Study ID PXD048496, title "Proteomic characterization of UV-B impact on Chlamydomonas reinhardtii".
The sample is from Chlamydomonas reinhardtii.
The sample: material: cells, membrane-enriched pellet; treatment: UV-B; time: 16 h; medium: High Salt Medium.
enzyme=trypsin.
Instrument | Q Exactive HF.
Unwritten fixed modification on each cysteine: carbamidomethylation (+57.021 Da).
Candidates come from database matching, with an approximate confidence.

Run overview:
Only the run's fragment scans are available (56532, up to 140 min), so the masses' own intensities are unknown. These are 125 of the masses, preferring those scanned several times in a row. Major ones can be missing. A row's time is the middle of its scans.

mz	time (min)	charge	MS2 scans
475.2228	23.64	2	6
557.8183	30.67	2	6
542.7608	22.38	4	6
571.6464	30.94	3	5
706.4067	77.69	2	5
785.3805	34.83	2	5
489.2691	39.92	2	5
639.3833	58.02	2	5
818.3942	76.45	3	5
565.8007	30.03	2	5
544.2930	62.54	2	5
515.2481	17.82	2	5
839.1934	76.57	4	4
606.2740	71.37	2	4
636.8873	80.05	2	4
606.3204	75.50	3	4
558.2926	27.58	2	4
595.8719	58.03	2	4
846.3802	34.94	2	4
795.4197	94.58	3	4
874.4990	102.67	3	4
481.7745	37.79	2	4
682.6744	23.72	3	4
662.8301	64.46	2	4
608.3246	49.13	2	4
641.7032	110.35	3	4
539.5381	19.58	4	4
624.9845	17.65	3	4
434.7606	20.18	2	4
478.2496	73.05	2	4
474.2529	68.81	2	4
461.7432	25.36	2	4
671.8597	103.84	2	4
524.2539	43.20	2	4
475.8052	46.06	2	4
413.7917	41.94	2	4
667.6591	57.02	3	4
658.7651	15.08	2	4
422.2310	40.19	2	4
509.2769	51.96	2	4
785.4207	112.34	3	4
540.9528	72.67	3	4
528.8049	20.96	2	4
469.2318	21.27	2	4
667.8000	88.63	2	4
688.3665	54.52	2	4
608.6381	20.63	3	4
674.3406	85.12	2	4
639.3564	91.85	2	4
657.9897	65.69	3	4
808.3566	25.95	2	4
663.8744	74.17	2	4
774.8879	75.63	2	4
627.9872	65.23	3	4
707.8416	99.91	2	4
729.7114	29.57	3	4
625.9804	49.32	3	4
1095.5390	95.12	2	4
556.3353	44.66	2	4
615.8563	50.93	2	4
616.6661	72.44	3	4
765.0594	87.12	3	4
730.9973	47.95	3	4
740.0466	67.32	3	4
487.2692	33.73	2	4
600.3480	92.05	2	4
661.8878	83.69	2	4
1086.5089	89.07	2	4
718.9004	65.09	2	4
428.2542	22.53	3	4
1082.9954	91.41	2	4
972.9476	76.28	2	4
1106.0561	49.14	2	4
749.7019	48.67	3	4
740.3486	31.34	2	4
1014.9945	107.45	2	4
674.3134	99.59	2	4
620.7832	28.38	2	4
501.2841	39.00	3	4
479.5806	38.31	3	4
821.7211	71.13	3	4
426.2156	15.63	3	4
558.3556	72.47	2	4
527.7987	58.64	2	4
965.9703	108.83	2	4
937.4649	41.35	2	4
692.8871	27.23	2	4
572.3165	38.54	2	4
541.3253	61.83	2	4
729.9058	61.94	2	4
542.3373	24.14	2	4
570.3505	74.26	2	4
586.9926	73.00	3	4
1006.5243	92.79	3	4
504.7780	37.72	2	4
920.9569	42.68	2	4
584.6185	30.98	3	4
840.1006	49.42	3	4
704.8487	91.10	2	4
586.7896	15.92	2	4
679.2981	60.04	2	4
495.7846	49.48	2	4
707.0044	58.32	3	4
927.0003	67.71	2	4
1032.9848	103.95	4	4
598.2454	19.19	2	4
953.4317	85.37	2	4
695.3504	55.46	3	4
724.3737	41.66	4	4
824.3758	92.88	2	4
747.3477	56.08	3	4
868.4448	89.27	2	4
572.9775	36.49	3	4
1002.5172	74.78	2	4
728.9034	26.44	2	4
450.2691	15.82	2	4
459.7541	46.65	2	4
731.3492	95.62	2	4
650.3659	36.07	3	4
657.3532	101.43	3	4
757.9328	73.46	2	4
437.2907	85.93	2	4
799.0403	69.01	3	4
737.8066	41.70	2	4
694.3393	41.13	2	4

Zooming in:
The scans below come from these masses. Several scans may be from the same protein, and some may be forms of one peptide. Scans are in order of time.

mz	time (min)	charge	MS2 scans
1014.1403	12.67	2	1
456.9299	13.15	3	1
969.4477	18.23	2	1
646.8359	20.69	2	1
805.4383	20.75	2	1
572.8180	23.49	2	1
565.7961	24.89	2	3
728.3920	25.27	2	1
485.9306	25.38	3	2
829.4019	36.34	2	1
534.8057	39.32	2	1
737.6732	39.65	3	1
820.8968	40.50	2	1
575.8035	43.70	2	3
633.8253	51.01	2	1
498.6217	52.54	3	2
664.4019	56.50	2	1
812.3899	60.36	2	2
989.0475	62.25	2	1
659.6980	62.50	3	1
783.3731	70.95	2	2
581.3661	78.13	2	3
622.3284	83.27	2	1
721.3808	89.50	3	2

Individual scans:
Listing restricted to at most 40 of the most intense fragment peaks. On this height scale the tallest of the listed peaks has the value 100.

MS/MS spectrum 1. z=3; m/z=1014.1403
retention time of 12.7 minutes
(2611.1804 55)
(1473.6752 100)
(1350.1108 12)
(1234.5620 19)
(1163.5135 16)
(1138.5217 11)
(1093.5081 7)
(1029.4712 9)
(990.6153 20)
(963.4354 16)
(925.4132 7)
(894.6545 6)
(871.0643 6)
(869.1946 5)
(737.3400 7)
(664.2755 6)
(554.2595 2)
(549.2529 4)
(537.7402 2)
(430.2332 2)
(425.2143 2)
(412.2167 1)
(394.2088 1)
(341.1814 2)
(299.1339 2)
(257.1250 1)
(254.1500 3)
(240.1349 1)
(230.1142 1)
Possible sequences:
1. LSAASPAAGQEGAAEQQPAAAAEGGGKDSAEDK (fairly confident)
From: Uncharacterized protein (CHLRE_06g249750v5, A0A2K3DLW7)
Peak assignments: 230.11: int SAA, 240.13: int PAA, 254.15: b3-18, 257.13: int QQ, 412.22: b5-18, 425.21: int QQPA, 430.23: b5, 537.74: y11-18^2, 549.25: y5, 554.26: int PAAGQE, 664.28: y6, 737.34: y16^2, 963.44: y10, 1029.47: y22^2, 1163.51: y12, 1234.56: y13, 1473.68: y16, 2611.18: y28

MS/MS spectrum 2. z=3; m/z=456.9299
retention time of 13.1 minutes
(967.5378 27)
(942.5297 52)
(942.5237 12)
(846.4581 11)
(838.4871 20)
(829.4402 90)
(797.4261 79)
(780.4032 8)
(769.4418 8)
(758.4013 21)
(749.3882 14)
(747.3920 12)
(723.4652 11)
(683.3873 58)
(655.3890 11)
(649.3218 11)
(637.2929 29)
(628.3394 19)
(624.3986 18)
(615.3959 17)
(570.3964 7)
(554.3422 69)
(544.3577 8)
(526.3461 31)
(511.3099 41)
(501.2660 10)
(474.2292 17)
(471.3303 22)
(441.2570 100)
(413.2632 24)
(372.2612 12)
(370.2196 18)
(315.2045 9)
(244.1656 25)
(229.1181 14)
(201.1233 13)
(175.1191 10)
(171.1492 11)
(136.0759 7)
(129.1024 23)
Possible sequences:
1. VVEVIAEKDAPAK (fairly confident)
From: NAD(P)-binding domain-containing protein (CHLRE_07g349700v5, A0A2K3DL78)
Peak assignments: 129.10: y1-18, 171.15: a2, 201.12: y2-17, 315.20: y3, 501.27: y5, 758.40: y7, 829.44: y8, 942.52: y9
Apparently also in the isolation window: RVNALENVVKPK [z=3] - 244.17: y2, 370.22: b3, 372.26: y3, 441.26: b4, 471.33: y4, 554.34: b5, 570.40: y5, 683.39: b6, 797.43: b7

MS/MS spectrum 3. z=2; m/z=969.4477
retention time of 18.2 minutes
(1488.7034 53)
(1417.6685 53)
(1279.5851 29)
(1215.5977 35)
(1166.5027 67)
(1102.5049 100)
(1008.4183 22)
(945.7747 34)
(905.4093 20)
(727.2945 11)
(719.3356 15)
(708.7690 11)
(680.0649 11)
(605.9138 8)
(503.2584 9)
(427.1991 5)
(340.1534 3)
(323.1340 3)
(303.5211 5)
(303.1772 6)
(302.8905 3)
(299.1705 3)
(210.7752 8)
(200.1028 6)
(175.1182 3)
Possible sequences:
1. GAAVSASDISAAM[+15.9949]ASEAEQR (fairly confident)
From: Magnesium-protoporphyrin IX methyltransferase C-terminal domain-containing protein (CHLRE_12g498550v5, A8JGJ6)
Peak assignments: 175.12: y1, 200.10: b3, 299.17: b4, 303.18: y2, 503.26: y4, 719.34: y6, 905.41: y18^2, 1102.50: y11-64, 1166.50: y11, 1215.60: y12-64, 1279.59: y12

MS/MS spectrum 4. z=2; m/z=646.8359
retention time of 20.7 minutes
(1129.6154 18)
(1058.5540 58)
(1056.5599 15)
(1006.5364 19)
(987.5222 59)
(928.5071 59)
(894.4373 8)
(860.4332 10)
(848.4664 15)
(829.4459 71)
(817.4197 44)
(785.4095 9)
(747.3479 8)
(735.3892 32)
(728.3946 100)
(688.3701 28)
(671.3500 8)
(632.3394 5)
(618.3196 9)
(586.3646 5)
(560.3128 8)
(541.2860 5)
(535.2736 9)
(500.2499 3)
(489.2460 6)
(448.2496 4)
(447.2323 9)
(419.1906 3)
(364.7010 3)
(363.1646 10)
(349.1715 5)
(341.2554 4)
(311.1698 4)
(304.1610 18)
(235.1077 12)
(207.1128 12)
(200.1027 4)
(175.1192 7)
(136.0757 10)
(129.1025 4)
Possible sequences:
1. YAAGLEQLNTGR (confident)
From: Ubiquitin carboxyl-terminal hydrolase (CHLRE_02g080350v5, A0A2K3E0J5)
Peak assignments: 136.08: immonium Y, 175.12: y1, 200.10: int AAG, 207.11: a2, 235.11: b2, 363.16: b4, 447.23: y4, 560.31: y5, 671.35: y6-17, 688.37: y6, 817.42: y7, 987.52: y9, 1058.55: y10, 1129.62: y11
Apparently also in the isolation window: YAQVTPVIDER [z=2] - 304.16: y2, 419.19: y3, 728.39: y6, 829.45: y7, 928.51: y8

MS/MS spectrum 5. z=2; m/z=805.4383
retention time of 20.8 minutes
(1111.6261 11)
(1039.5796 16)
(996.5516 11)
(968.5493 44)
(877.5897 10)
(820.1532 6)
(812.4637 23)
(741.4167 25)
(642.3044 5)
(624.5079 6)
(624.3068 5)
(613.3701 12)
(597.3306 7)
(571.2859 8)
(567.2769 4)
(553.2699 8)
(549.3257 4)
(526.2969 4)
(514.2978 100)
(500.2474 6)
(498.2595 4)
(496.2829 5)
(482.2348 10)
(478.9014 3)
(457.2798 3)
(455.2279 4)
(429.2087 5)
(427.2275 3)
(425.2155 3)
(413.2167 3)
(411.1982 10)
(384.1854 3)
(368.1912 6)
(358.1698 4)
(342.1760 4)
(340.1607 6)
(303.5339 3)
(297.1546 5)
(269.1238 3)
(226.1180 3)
Possible sequences:
1. GAASAAAAAGVAGAVPGAAAK (fairly confident)
From: Coatomer subunit alpha (CHLRE_13g565850v5, A0A2K3CZA0)
Peak assignments: 226.12: int PGA, 269.12: b4-18, 297.15: int PGAA, 340.16: b5-18, 358.17: b5, 368.19: int PGAAA, 411.20: b6-18, 429.21: b6, 482.23: b7-18, 500.25: b7, 514.30: y6, 553.27: b8-18, 571.29: b8, 613.37: y7, 624.31: b9-18, 741.42: y9, 812.46: y10, 968.55: y12, 1039.58: y13

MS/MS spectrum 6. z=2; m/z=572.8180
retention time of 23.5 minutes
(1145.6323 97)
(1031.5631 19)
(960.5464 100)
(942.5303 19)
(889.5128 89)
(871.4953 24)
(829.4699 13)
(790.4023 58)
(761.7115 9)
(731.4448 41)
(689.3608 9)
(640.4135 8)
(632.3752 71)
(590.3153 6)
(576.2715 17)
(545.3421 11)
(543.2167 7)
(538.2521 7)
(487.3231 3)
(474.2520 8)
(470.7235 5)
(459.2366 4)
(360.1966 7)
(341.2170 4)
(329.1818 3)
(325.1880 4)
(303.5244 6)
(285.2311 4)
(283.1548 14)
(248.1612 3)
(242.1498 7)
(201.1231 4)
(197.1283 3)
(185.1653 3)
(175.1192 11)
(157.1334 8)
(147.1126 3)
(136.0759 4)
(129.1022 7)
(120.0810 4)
Possible sequences:
1. LGALTITDANR (confident)
From: Uncharacterized protein (CHLRE_04g218100v5, A8ISN1)
Peak assignments: 175.12: y1, 242.15: b3, 360.20: y3, 576.27: y5, 689.36: y6, 790.40: y7, 1031.56: y10
Apparently also in the isolation window: LAAGTVSASVLR [z=2] - 545.34: y5, 632.38: y6, 731.44: y7, 889.51: y9, 960.55: y10

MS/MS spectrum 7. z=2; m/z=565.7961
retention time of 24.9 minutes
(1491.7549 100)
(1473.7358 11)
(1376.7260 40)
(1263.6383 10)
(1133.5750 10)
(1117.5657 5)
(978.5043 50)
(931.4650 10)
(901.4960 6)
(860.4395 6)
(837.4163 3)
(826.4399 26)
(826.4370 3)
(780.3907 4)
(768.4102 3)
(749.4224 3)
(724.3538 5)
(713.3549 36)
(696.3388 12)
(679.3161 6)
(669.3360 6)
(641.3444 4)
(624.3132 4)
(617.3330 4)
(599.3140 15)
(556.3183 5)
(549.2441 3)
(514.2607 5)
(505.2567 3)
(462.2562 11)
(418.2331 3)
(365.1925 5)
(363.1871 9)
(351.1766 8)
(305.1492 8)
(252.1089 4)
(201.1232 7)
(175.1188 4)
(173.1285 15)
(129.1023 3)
Possible sequences:
1. [+27.9949]-YLINHVSEK (fairly confident)
From: ATP synthase subunit alpha (atpA, Q96550)
Peak assignments: 129.10: y1-18, 305.15: b2, 351.18: int NHV, 363.19: y3, 365.19: int INH, 418.23: b3, 462.26: y4, 514.26: b4-18, 599.31: y5, 641.34: a5, 669.34: b5, 713.35: y6, 768.41: b6, 826.44: y7, 837.42: b7-18

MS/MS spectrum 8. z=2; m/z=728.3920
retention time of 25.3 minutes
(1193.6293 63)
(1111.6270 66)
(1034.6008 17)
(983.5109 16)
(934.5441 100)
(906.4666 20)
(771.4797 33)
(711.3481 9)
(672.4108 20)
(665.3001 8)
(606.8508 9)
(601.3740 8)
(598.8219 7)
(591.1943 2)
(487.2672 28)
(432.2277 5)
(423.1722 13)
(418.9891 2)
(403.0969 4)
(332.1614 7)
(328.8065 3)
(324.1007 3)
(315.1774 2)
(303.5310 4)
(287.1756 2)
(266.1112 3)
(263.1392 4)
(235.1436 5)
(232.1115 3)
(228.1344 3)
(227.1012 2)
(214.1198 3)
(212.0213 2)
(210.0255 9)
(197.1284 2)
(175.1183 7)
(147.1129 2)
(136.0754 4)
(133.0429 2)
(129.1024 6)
Possible sequences:
1. VYCVYVAIGQKR (confident)
From: ATP synthase subunit alpha (atpA, Q96550)
Peak assignments: 133.04: immonium C(cam), 136.08: immonium Y, 175.12: y1, 235.14: a2, 263.14: b2, 324.10: int YC, 423.17: b3, 601.37: y5, 672.41: y6, 771.48: y7, 934.54: y8, 1193.63: y10

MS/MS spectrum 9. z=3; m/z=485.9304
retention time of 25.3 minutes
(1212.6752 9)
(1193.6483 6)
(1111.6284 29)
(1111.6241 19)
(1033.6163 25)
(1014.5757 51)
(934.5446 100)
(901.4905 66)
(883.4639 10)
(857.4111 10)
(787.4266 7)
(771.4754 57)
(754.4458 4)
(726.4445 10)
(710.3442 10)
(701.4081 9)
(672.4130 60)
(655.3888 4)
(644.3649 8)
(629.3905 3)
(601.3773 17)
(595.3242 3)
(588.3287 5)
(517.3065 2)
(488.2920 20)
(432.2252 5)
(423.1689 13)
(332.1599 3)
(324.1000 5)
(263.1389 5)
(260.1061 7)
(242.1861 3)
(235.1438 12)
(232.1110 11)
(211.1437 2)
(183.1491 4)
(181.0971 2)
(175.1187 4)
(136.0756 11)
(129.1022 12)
Same neutral mass as scan 8, at another charge and at about the same time. Recurring here: that scan's b2, b3, y1, y5, y6, y7, y8 and y10.
Possible sequences:
1. VYCVYVAIGQKR (confident)
From: ATP synthase subunit alpha (atpA, Q96550)
Peak assignments: 136.08: immonium Y, 175.12: y1, 232.11: int CV-28, 235.14: a2, 260.11: int CV, 263.14: b2, 324.10: int YC, 423.17: b3, 488.29: y4, 517.31: y9^2, 601.38: y5, 655.39: y6-17, 672.41: y6, 771.48: y7, 934.54: y8, 1033.62: y9, 1193.65: y10
Apparently also in the isolation window: LKTPLEALRPGMK [z=3] - 242.19: b2, 432.23: y4, 588.33: y5, 701.41: y6, 901.49: y8, 1014.58: y9, 1111.63: y10, 1212.68: y11

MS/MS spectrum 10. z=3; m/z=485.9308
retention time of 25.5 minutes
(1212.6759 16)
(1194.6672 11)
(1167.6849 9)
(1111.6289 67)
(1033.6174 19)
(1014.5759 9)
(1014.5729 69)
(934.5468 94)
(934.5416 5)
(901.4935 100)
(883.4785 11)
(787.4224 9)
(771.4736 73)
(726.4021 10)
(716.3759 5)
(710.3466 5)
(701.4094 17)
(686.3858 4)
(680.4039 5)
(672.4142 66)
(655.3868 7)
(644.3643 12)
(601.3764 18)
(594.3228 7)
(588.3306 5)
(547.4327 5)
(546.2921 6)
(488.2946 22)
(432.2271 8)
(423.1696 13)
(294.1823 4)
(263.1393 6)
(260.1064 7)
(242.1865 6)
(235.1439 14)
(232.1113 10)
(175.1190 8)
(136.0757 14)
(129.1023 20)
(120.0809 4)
The same neutral mass as scan 8, in a different charge state and at about the same time. The peaks in common include scan 8's b2, b3, y1, y5, y6 and y8.
Possible sequences:
1. VYCVYVAIGQKR (confident)
From: ATP synthase subunit alpha (atpA, Q96550)
Peak assignments: 136.08: immonium Y, 175.12: y1, 232.11: int CV-28, 235.14: a2, 260.11: int CV, 263.14: b2, 423.17: b3, 488.29: y4, 601.38: y5, 655.39: y6-17, 672.41: y6, 934.55: y8, 1033.62: y9
Apparently also in the isolation window: LKTPLEALRPGMK [z=3] - 242.19: b2, 432.23: y4, 588.33: y5, 701.41: y6, 901.49: y8, 1014.58: y9, 1111.63: y10, 1212.68: y11

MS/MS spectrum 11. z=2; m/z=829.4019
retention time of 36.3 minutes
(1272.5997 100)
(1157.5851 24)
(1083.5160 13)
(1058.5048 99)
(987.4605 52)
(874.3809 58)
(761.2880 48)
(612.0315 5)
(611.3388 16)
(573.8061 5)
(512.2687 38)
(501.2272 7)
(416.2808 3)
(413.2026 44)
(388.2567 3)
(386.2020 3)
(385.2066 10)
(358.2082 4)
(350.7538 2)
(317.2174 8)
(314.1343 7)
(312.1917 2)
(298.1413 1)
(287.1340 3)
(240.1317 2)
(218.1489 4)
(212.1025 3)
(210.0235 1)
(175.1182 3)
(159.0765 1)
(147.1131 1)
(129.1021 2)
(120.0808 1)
Possible sequences:
1. TGAGVDVALICD[-18.0106]GSGAGR (leaning)
2. TGAGVDVALICDGS[-18.0106]GAGR (doubtful)
Positional isomers that this scan does not fully resolve.
From: Thylakoid membrane protein (CHLRE_16g665250v5, A8JF87)
Peak assignments, assuming the first: 159.08: b2, 175.12: y1, 212.10: b3-18, 287.13: b4, 358.21: a5, 385.21: int VDVA, 386.20: b5, 501.23: b6, 761.29: y8, 874.38: y9, 987.46: y10, 1058.50: y11, 1157.59: y12, 1272.60: y13

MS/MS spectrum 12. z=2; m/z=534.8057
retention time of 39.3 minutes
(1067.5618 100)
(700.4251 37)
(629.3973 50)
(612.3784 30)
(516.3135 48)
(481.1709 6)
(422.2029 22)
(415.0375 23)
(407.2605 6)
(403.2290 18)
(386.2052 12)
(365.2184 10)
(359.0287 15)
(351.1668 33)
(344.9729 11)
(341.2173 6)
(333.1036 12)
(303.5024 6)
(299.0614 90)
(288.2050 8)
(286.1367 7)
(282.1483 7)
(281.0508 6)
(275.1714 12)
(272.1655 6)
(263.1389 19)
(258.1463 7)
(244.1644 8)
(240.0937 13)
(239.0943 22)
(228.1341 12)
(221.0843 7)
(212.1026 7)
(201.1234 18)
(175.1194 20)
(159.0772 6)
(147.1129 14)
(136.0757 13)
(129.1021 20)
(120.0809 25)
Possible sequences:
1. [-17.0265]-QVASALIQAGK (confident)
From: Prolyl endopeptidase (CHLRE_17g697650v5, A0A2K3CNQ9)
Peak assignments: 129.10: y1-18, 147.11: y1, 258.15: y3-17, 275.17: y3, 282.15: b3, 351.17: b4-18, 386.21: y4-17, 403.23: y4, 422.20: b5-18, 516.31: y5, 629.40: y6

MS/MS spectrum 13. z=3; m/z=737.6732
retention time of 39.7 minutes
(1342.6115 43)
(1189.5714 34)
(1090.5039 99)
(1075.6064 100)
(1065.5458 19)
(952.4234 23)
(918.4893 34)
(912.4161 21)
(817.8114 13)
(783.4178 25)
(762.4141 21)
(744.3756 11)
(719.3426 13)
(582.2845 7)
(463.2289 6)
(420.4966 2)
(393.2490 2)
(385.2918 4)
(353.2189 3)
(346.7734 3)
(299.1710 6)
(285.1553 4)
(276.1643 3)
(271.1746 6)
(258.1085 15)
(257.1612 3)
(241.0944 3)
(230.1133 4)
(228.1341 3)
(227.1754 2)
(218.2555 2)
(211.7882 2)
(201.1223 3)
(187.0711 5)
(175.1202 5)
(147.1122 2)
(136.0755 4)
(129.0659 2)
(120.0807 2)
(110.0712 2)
Possible sequences: none found

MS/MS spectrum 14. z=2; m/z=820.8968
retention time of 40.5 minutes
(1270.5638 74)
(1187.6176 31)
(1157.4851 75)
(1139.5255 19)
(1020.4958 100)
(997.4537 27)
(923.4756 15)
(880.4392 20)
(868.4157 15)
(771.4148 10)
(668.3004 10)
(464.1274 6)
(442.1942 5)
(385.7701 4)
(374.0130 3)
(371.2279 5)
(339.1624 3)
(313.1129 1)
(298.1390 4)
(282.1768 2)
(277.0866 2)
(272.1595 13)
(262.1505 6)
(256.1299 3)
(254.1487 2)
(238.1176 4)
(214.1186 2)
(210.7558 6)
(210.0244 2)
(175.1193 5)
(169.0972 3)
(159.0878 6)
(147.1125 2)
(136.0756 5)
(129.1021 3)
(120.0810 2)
Possible sequences:
1. SALVLCETVYGADSR (fairly confident)
From: Uncharacterized protein (CHLRE_06g249750v5, A0A2K3DLW7)
Peak assignments: 136.08: immonium Y, 175.12: y1, 254.15: b3-18, 262.15: y2, 272.16: b3, 371.23: b4, 668.30: y6, 868.42: y8, 997.45: y9, 1157.49: y10, 1270.56: y11

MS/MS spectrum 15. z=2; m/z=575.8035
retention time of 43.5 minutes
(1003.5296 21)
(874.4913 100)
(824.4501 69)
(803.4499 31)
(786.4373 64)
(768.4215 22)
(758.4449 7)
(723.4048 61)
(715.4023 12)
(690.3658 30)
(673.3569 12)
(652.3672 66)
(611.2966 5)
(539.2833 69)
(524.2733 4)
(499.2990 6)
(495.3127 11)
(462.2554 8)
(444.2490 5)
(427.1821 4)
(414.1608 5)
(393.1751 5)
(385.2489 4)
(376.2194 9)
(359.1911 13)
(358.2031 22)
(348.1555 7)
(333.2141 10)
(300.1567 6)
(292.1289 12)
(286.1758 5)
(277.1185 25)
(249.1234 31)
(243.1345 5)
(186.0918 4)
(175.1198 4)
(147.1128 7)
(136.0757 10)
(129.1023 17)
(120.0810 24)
Possible sequences:
1. FEALDLESVK (confident)
From: Magnesium-protoporphyrin IX methyltransferase C-terminal domain-containing protein (CHLRE_12g498550v5, A8JGJ6)
Peak assignments: 120.08: immonium F, 129.10: y1-18, 147.11: y1, 243.13: int LE, 249.12: a2, 277.12: b2, 300.16: int ALD, 333.21: y3, 348.16: b3, 444.25: y4-18, 462.26: y4, 690.37: y6, 803.45: y7, 874.49: y8, 1003.53: y9
Apparently also in the isolation window: LKLESSGALTALYQTK [z=3] - 376.22: y3, 539.28: y4, 652.37: y5, 715.40: b7, 723.40: y6, 786.44: b8, 824.45: y7

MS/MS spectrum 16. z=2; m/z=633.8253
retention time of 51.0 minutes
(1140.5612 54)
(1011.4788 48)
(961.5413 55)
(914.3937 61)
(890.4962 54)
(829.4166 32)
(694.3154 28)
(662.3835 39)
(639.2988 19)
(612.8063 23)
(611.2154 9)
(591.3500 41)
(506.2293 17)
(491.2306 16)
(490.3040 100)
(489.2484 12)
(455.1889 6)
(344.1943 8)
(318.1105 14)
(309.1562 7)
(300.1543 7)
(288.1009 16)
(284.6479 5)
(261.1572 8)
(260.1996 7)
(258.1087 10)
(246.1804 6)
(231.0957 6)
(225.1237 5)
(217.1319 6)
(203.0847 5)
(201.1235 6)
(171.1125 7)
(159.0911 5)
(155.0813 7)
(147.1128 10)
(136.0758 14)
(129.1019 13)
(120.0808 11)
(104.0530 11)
Possible sequences:
1. SSMADLATPFVK (confident)
From: Coatomer subunit alpha (CHLRE_13g565850v5, A0A2K3CZA0)
Peak assignments: 104.05: immonium M, 120.08: immonium F, 129.10: y1-18, 147.11: y1, 203.08: int MA, 246.18: y2, 288.10: b3-18, 300.15: int ADL, 318.11: int MAD, 344.19: int PFV, 490.30: y4, 591.35: y5, 662.38: y6, 890.50: y8, 961.54: y9

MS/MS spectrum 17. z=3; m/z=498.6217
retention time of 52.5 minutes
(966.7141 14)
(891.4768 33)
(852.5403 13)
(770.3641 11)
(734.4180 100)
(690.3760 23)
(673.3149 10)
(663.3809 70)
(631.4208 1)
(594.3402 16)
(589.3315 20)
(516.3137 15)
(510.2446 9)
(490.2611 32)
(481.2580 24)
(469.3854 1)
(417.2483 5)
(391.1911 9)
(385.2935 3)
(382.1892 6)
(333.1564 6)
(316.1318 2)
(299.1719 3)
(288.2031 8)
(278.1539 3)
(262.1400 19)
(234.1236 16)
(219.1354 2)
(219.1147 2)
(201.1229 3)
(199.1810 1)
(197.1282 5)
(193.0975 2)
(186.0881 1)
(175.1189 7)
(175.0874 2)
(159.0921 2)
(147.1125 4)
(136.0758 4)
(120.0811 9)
Possible sequences:
1. MIHVIPLTVVESR (confident)
From: Coatomer subunit alpha (CHLRE_13g565850v5, A0A2K3CZA0)
Peak assignments: 175.12: y1, 382.19: b3, 391.19: y3, 417.25: y11^3, 481.26: b4, 490.26: y4, 589.33: y5, 594.34: b5, 690.38: y6
Apparently also in the isolation window: NFAFVELR [z=2] - 288.20: y2, 333.16: b3, 516.31: y4, 663.38: y5, 734.42: y6

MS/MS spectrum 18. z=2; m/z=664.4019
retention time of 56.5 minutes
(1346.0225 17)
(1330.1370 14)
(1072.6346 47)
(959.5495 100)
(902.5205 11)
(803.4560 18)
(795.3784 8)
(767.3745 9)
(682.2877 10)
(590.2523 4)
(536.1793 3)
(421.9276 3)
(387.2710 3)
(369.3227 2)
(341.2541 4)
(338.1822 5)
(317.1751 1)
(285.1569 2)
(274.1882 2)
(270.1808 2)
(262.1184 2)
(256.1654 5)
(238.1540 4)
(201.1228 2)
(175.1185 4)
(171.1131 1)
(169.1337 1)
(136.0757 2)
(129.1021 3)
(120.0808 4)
Possible sequences: unassigned

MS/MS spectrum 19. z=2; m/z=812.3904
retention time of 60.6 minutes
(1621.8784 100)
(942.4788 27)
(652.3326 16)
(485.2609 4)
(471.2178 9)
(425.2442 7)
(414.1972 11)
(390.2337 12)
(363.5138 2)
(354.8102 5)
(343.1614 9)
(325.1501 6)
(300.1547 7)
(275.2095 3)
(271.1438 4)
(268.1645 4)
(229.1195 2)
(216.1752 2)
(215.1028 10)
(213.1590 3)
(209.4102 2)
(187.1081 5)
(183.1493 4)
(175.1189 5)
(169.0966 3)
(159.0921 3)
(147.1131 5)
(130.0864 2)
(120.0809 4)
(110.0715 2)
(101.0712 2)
Possible sequences:
1. [+27.9949]-SVQAGELVCFDSGVK (leaning)
From: ATP synthase subunit alpha (atpA, Q96550), if the peptide is right
Peak assignments: 101.07: immonium Q, 120.08: immonium F, 130.09: y1-17, 147.11: y1, 187.11: a2, 215.10: b2, 300.15: int GEL, 325.15: b3-18, 343.16: b3, 390.23: y4, 414.20: b4, 471.22: b5, 652.33: y6

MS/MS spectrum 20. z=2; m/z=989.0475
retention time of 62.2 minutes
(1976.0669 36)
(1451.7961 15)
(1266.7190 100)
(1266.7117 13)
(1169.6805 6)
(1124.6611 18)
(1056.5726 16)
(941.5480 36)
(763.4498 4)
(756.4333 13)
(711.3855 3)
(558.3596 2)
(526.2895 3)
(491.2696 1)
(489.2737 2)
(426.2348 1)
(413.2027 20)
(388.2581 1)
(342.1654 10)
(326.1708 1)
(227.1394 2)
Possible sequences:
1. [+27.9949]-VVDALGQPIDGKGPLTNVR (fairly confident)
From: ATP synthase subunit alpha (atpA, Q96550)
Peak assignments: 227.14: b2, 326.17: int PID, 342.17: b3, 413.20: b4, 426.23: int PLTN, 489.27: y4, 526.29: b5, 756.43: y7, 941.55: y9, 1056.57: y10, 1169.68: y11, 1266.72: y12, 1451.80: y14

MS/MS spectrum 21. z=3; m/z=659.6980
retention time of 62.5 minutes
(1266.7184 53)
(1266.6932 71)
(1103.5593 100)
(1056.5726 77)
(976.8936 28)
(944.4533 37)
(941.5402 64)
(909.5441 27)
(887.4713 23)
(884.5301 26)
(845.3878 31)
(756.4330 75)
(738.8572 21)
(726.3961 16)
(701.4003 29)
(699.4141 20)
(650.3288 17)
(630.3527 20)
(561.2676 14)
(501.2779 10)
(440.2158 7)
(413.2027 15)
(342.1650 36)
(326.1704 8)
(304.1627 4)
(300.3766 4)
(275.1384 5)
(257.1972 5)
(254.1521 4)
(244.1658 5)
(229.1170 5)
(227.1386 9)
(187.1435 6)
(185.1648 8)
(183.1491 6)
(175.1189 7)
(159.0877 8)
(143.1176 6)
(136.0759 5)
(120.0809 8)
The same neutral mass as scan 20, in a different charge state and at about the same time. Recurring here: scan 20's b2, b3, b4, y7, y9, y10 and y12.
Possible sequences:
1. [+27.9949]-VVDALGQPIDGKGPLTNVR (fairly confident)
From: ATP synthase subunit alpha (atpA, Q96550)
Peak assignments: 175.12: y1, 227.14: b2, 229.12: int ID, 326.17: int PID, 342.17: b3, 413.20: b4, 699.41: y6, 726.40: y14^2, 756.43: y7, 884.53: y8, 941.54: y9, 1056.57: y10, 1266.72: y12

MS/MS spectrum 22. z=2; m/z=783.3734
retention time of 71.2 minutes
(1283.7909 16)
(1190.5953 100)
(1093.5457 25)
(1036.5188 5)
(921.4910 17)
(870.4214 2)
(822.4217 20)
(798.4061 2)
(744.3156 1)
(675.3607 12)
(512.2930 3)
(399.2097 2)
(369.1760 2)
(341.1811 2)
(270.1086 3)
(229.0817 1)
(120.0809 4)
Possible sequences:
1. [+27.9949]-EAFPGDVFYLHSR (leaning)
From: ATP synthase subunit alpha (atpA, Q96550), if the peptide is right
Peak assignments: 120.08: immonium F, 229.08: b2, 270.11: int PGD, 369.18: int PGDV, 399.21: y3, 512.29: y4, 675.36: y5, 744.32: b7, 822.42: y6, 921.49: y7, 1036.52: y8, 1093.55: y9, 1190.60: y10

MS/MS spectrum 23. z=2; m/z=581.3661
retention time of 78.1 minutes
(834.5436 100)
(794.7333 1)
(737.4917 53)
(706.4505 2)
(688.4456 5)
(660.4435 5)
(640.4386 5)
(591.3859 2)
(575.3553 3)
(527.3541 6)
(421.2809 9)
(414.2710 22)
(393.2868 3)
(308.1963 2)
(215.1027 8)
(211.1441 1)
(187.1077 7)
Possible sequences:
1. DVLPPLLPGLK (confident)
From: Thylakoid membrane protein (CHLRE_16g665250v5, A8JF87)
Peak assignments: 187.11: a2, 211.14: int LP, 215.10: b2, 308.20: int LPP, 414.27: y4, 421.28: int LPPL, 527.35: y5, 575.36: int PPLLPG, 591.39: int PLLPGL, 640.44: y6, 737.49: y7, 834.54: y8

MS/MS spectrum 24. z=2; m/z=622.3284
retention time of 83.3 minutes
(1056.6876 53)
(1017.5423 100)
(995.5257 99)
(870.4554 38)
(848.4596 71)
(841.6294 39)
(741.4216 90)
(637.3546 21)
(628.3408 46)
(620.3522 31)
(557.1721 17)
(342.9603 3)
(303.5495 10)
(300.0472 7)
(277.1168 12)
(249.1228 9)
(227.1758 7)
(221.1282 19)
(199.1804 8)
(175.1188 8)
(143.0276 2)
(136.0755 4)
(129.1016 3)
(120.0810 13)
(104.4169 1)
Possible sequences:
1. TFFLDNFALR (fairly confident)
From: Uncharacterized protein (CHLRE_04g218100v5, A8ISN1)
Peak assignments: 120.08: immonium F, 175.12: y1, 221.13: a2, 249.12: b2, 620.35: y5, 848.46: y7, 995.53: y8

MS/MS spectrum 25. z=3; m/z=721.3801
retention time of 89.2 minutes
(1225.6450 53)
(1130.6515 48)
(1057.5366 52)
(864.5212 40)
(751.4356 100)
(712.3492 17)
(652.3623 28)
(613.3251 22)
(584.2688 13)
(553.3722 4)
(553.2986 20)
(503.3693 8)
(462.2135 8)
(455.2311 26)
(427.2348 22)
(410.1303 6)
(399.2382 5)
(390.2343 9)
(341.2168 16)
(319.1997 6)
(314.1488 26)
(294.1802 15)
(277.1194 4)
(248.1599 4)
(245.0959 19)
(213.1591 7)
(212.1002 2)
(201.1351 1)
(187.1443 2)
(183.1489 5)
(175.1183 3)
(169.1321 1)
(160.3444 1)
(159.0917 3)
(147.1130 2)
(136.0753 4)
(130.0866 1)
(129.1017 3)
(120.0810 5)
Possible sequences:
1. [-17.0265]-QFVPM[+15.9949]PIEQQTIVVYAATK (confident)
From: ATP synthase subunit alpha (atpA, Q96550)
Peak assignments: 120.08: immonium F, 129.10: y1-18, 130.09: y1-17, 136.08: immonium Y, 147.11: y1, 213.16: int IV, 245.10: int PM[+15.9949], 248.16: y2, 319.20: y3, 390.23: y4, 427.23: a4, 455.23: b4, 553.30: y5, 652.36: y6, 751.44: y7, 864.52: y8

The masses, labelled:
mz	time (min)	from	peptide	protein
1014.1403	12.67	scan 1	LSAASPAAGQEGAAEQQPAAAAEGGGKDSAEDK	Uncharacterized protein (A0A2K3DLW7)
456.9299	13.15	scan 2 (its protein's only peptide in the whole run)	VVEVIAEKDAPAK	NAD(P)-binding domain-containing protein (A0A2K3DL78) (rests on one peptide)
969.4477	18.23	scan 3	GAAVSASDISAAM[+15.9949]ASEAEQR	Magnesium-protoporphyrin IX methyltransferase C-terminal domain-containing protein (A8JGJ6)
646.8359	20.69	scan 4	YAAGLEQLNTGR	Ubiquitin carboxyl-terminal hydrolase (A0A2K3E0J5)
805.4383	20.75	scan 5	GAASAAAAAGVAGAVPGAAAK	Coatomer subunit alpha (A0A2K3CZA0)
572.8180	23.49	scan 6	LGALTITDANR	Uncharacterized protein (A8ISN1)
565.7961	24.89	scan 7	[+27.9949]-YLINHVSEK	atpA
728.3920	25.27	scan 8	VYCVYVAIGQKR	atpA
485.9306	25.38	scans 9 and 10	VYCVYVAIGQKR	atpA
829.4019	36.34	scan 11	TGAGVDVALICD[-18.0106]GSGAGR (site uncertain)	Thylakoid membrane protein (A8JF87)
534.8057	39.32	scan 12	[-17.0265]-QVASALIQAGK	Prolyl endopeptidase (A0A2K3CNQ9)
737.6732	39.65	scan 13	unassigned	-
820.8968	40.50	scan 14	SALVLCETVYGADSR	Uncharacterized protein (A0A2K3DLW7)
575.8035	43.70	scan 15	FEALDLESVK	Magnesium-protoporphyrin IX methyltransferase C-terminal domain-containing protein (A8JGJ6)
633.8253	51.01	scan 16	SSMADLATPFVK	Coatomer subunit alpha (A0A2K3CZA0)
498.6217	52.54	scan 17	MIHVIPLTVVESR	Coatomer subunit alpha (A0A2K3CZA0)
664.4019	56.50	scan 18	unassigned	-
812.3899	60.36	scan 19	[+27.9949]-SVQAGELVCFDSGVK (uncertain)	atpA, if the peptide is right
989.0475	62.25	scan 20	[+27.9949]-VVDALGQPIDGKGPLTNVR	atpA
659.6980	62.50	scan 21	[+27.9949]-VVDALGQPIDGKGPLTNVR	atpA
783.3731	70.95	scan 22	[+27.9949]-EAFPGDVFYLHSR (uncertain)	atpA, if the peptide is right
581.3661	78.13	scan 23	DVLPPLLPGLK	Thylakoid membrane protein (A8JF87)
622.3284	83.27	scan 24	TFFLDNFALR	Uncharacterized protein (A8ISN1)
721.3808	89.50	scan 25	[-17.0265]-QFVPM[+15.9949]PIEQQTIVVYAATK	atpA

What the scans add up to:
- Scans 1 and 14: 2 peptides of Uncharacterized protein (CHLRE_06g249750v5, A0A2K3DLW7). These scans cover residues 574-606 and 705-719 of its 870 residues.
- Scans 3 and 15: 2 peptides of Magnesium-protoporphyrin IX methyltransferase C-terminal domain-containing protein (CHLRE_12g498550v5, A8JGJ6). These scans cover residues 174-193 and 212-221 of its 326 residues.
- Scans 5, 16 and 17: 3 peptides of Coatomer subunit alpha (CHLRE_13g565850v5, A0A2K3CZA0). These scans cover residues 484-495, 826-846 and 1055-1067 of its 1245 residues.
- Scans 6 and 24: 2 peptides of Uncharacterized protein (CHLRE_04g218100v5, A8ISN1). These scans cover residues 10-19 and 73-83 of its 214 residues.
- Scans 7, 8, 9, 10, 20, 21 and 25: 4 peptides of ATP synthase subunit alpha (atpA, Q96550). These scans cover residues 64-72, 170-188, 262-273 and 495-513 of its 569 residues. Scans 19 and 22 may belong here too.
- Scans 11 and 23: 2 peptides of Thylakoid membrane protein (CHLRE_16g665250v5, A8JF87). These scans cover residues 237-254 and 261-271 of its 276 residues.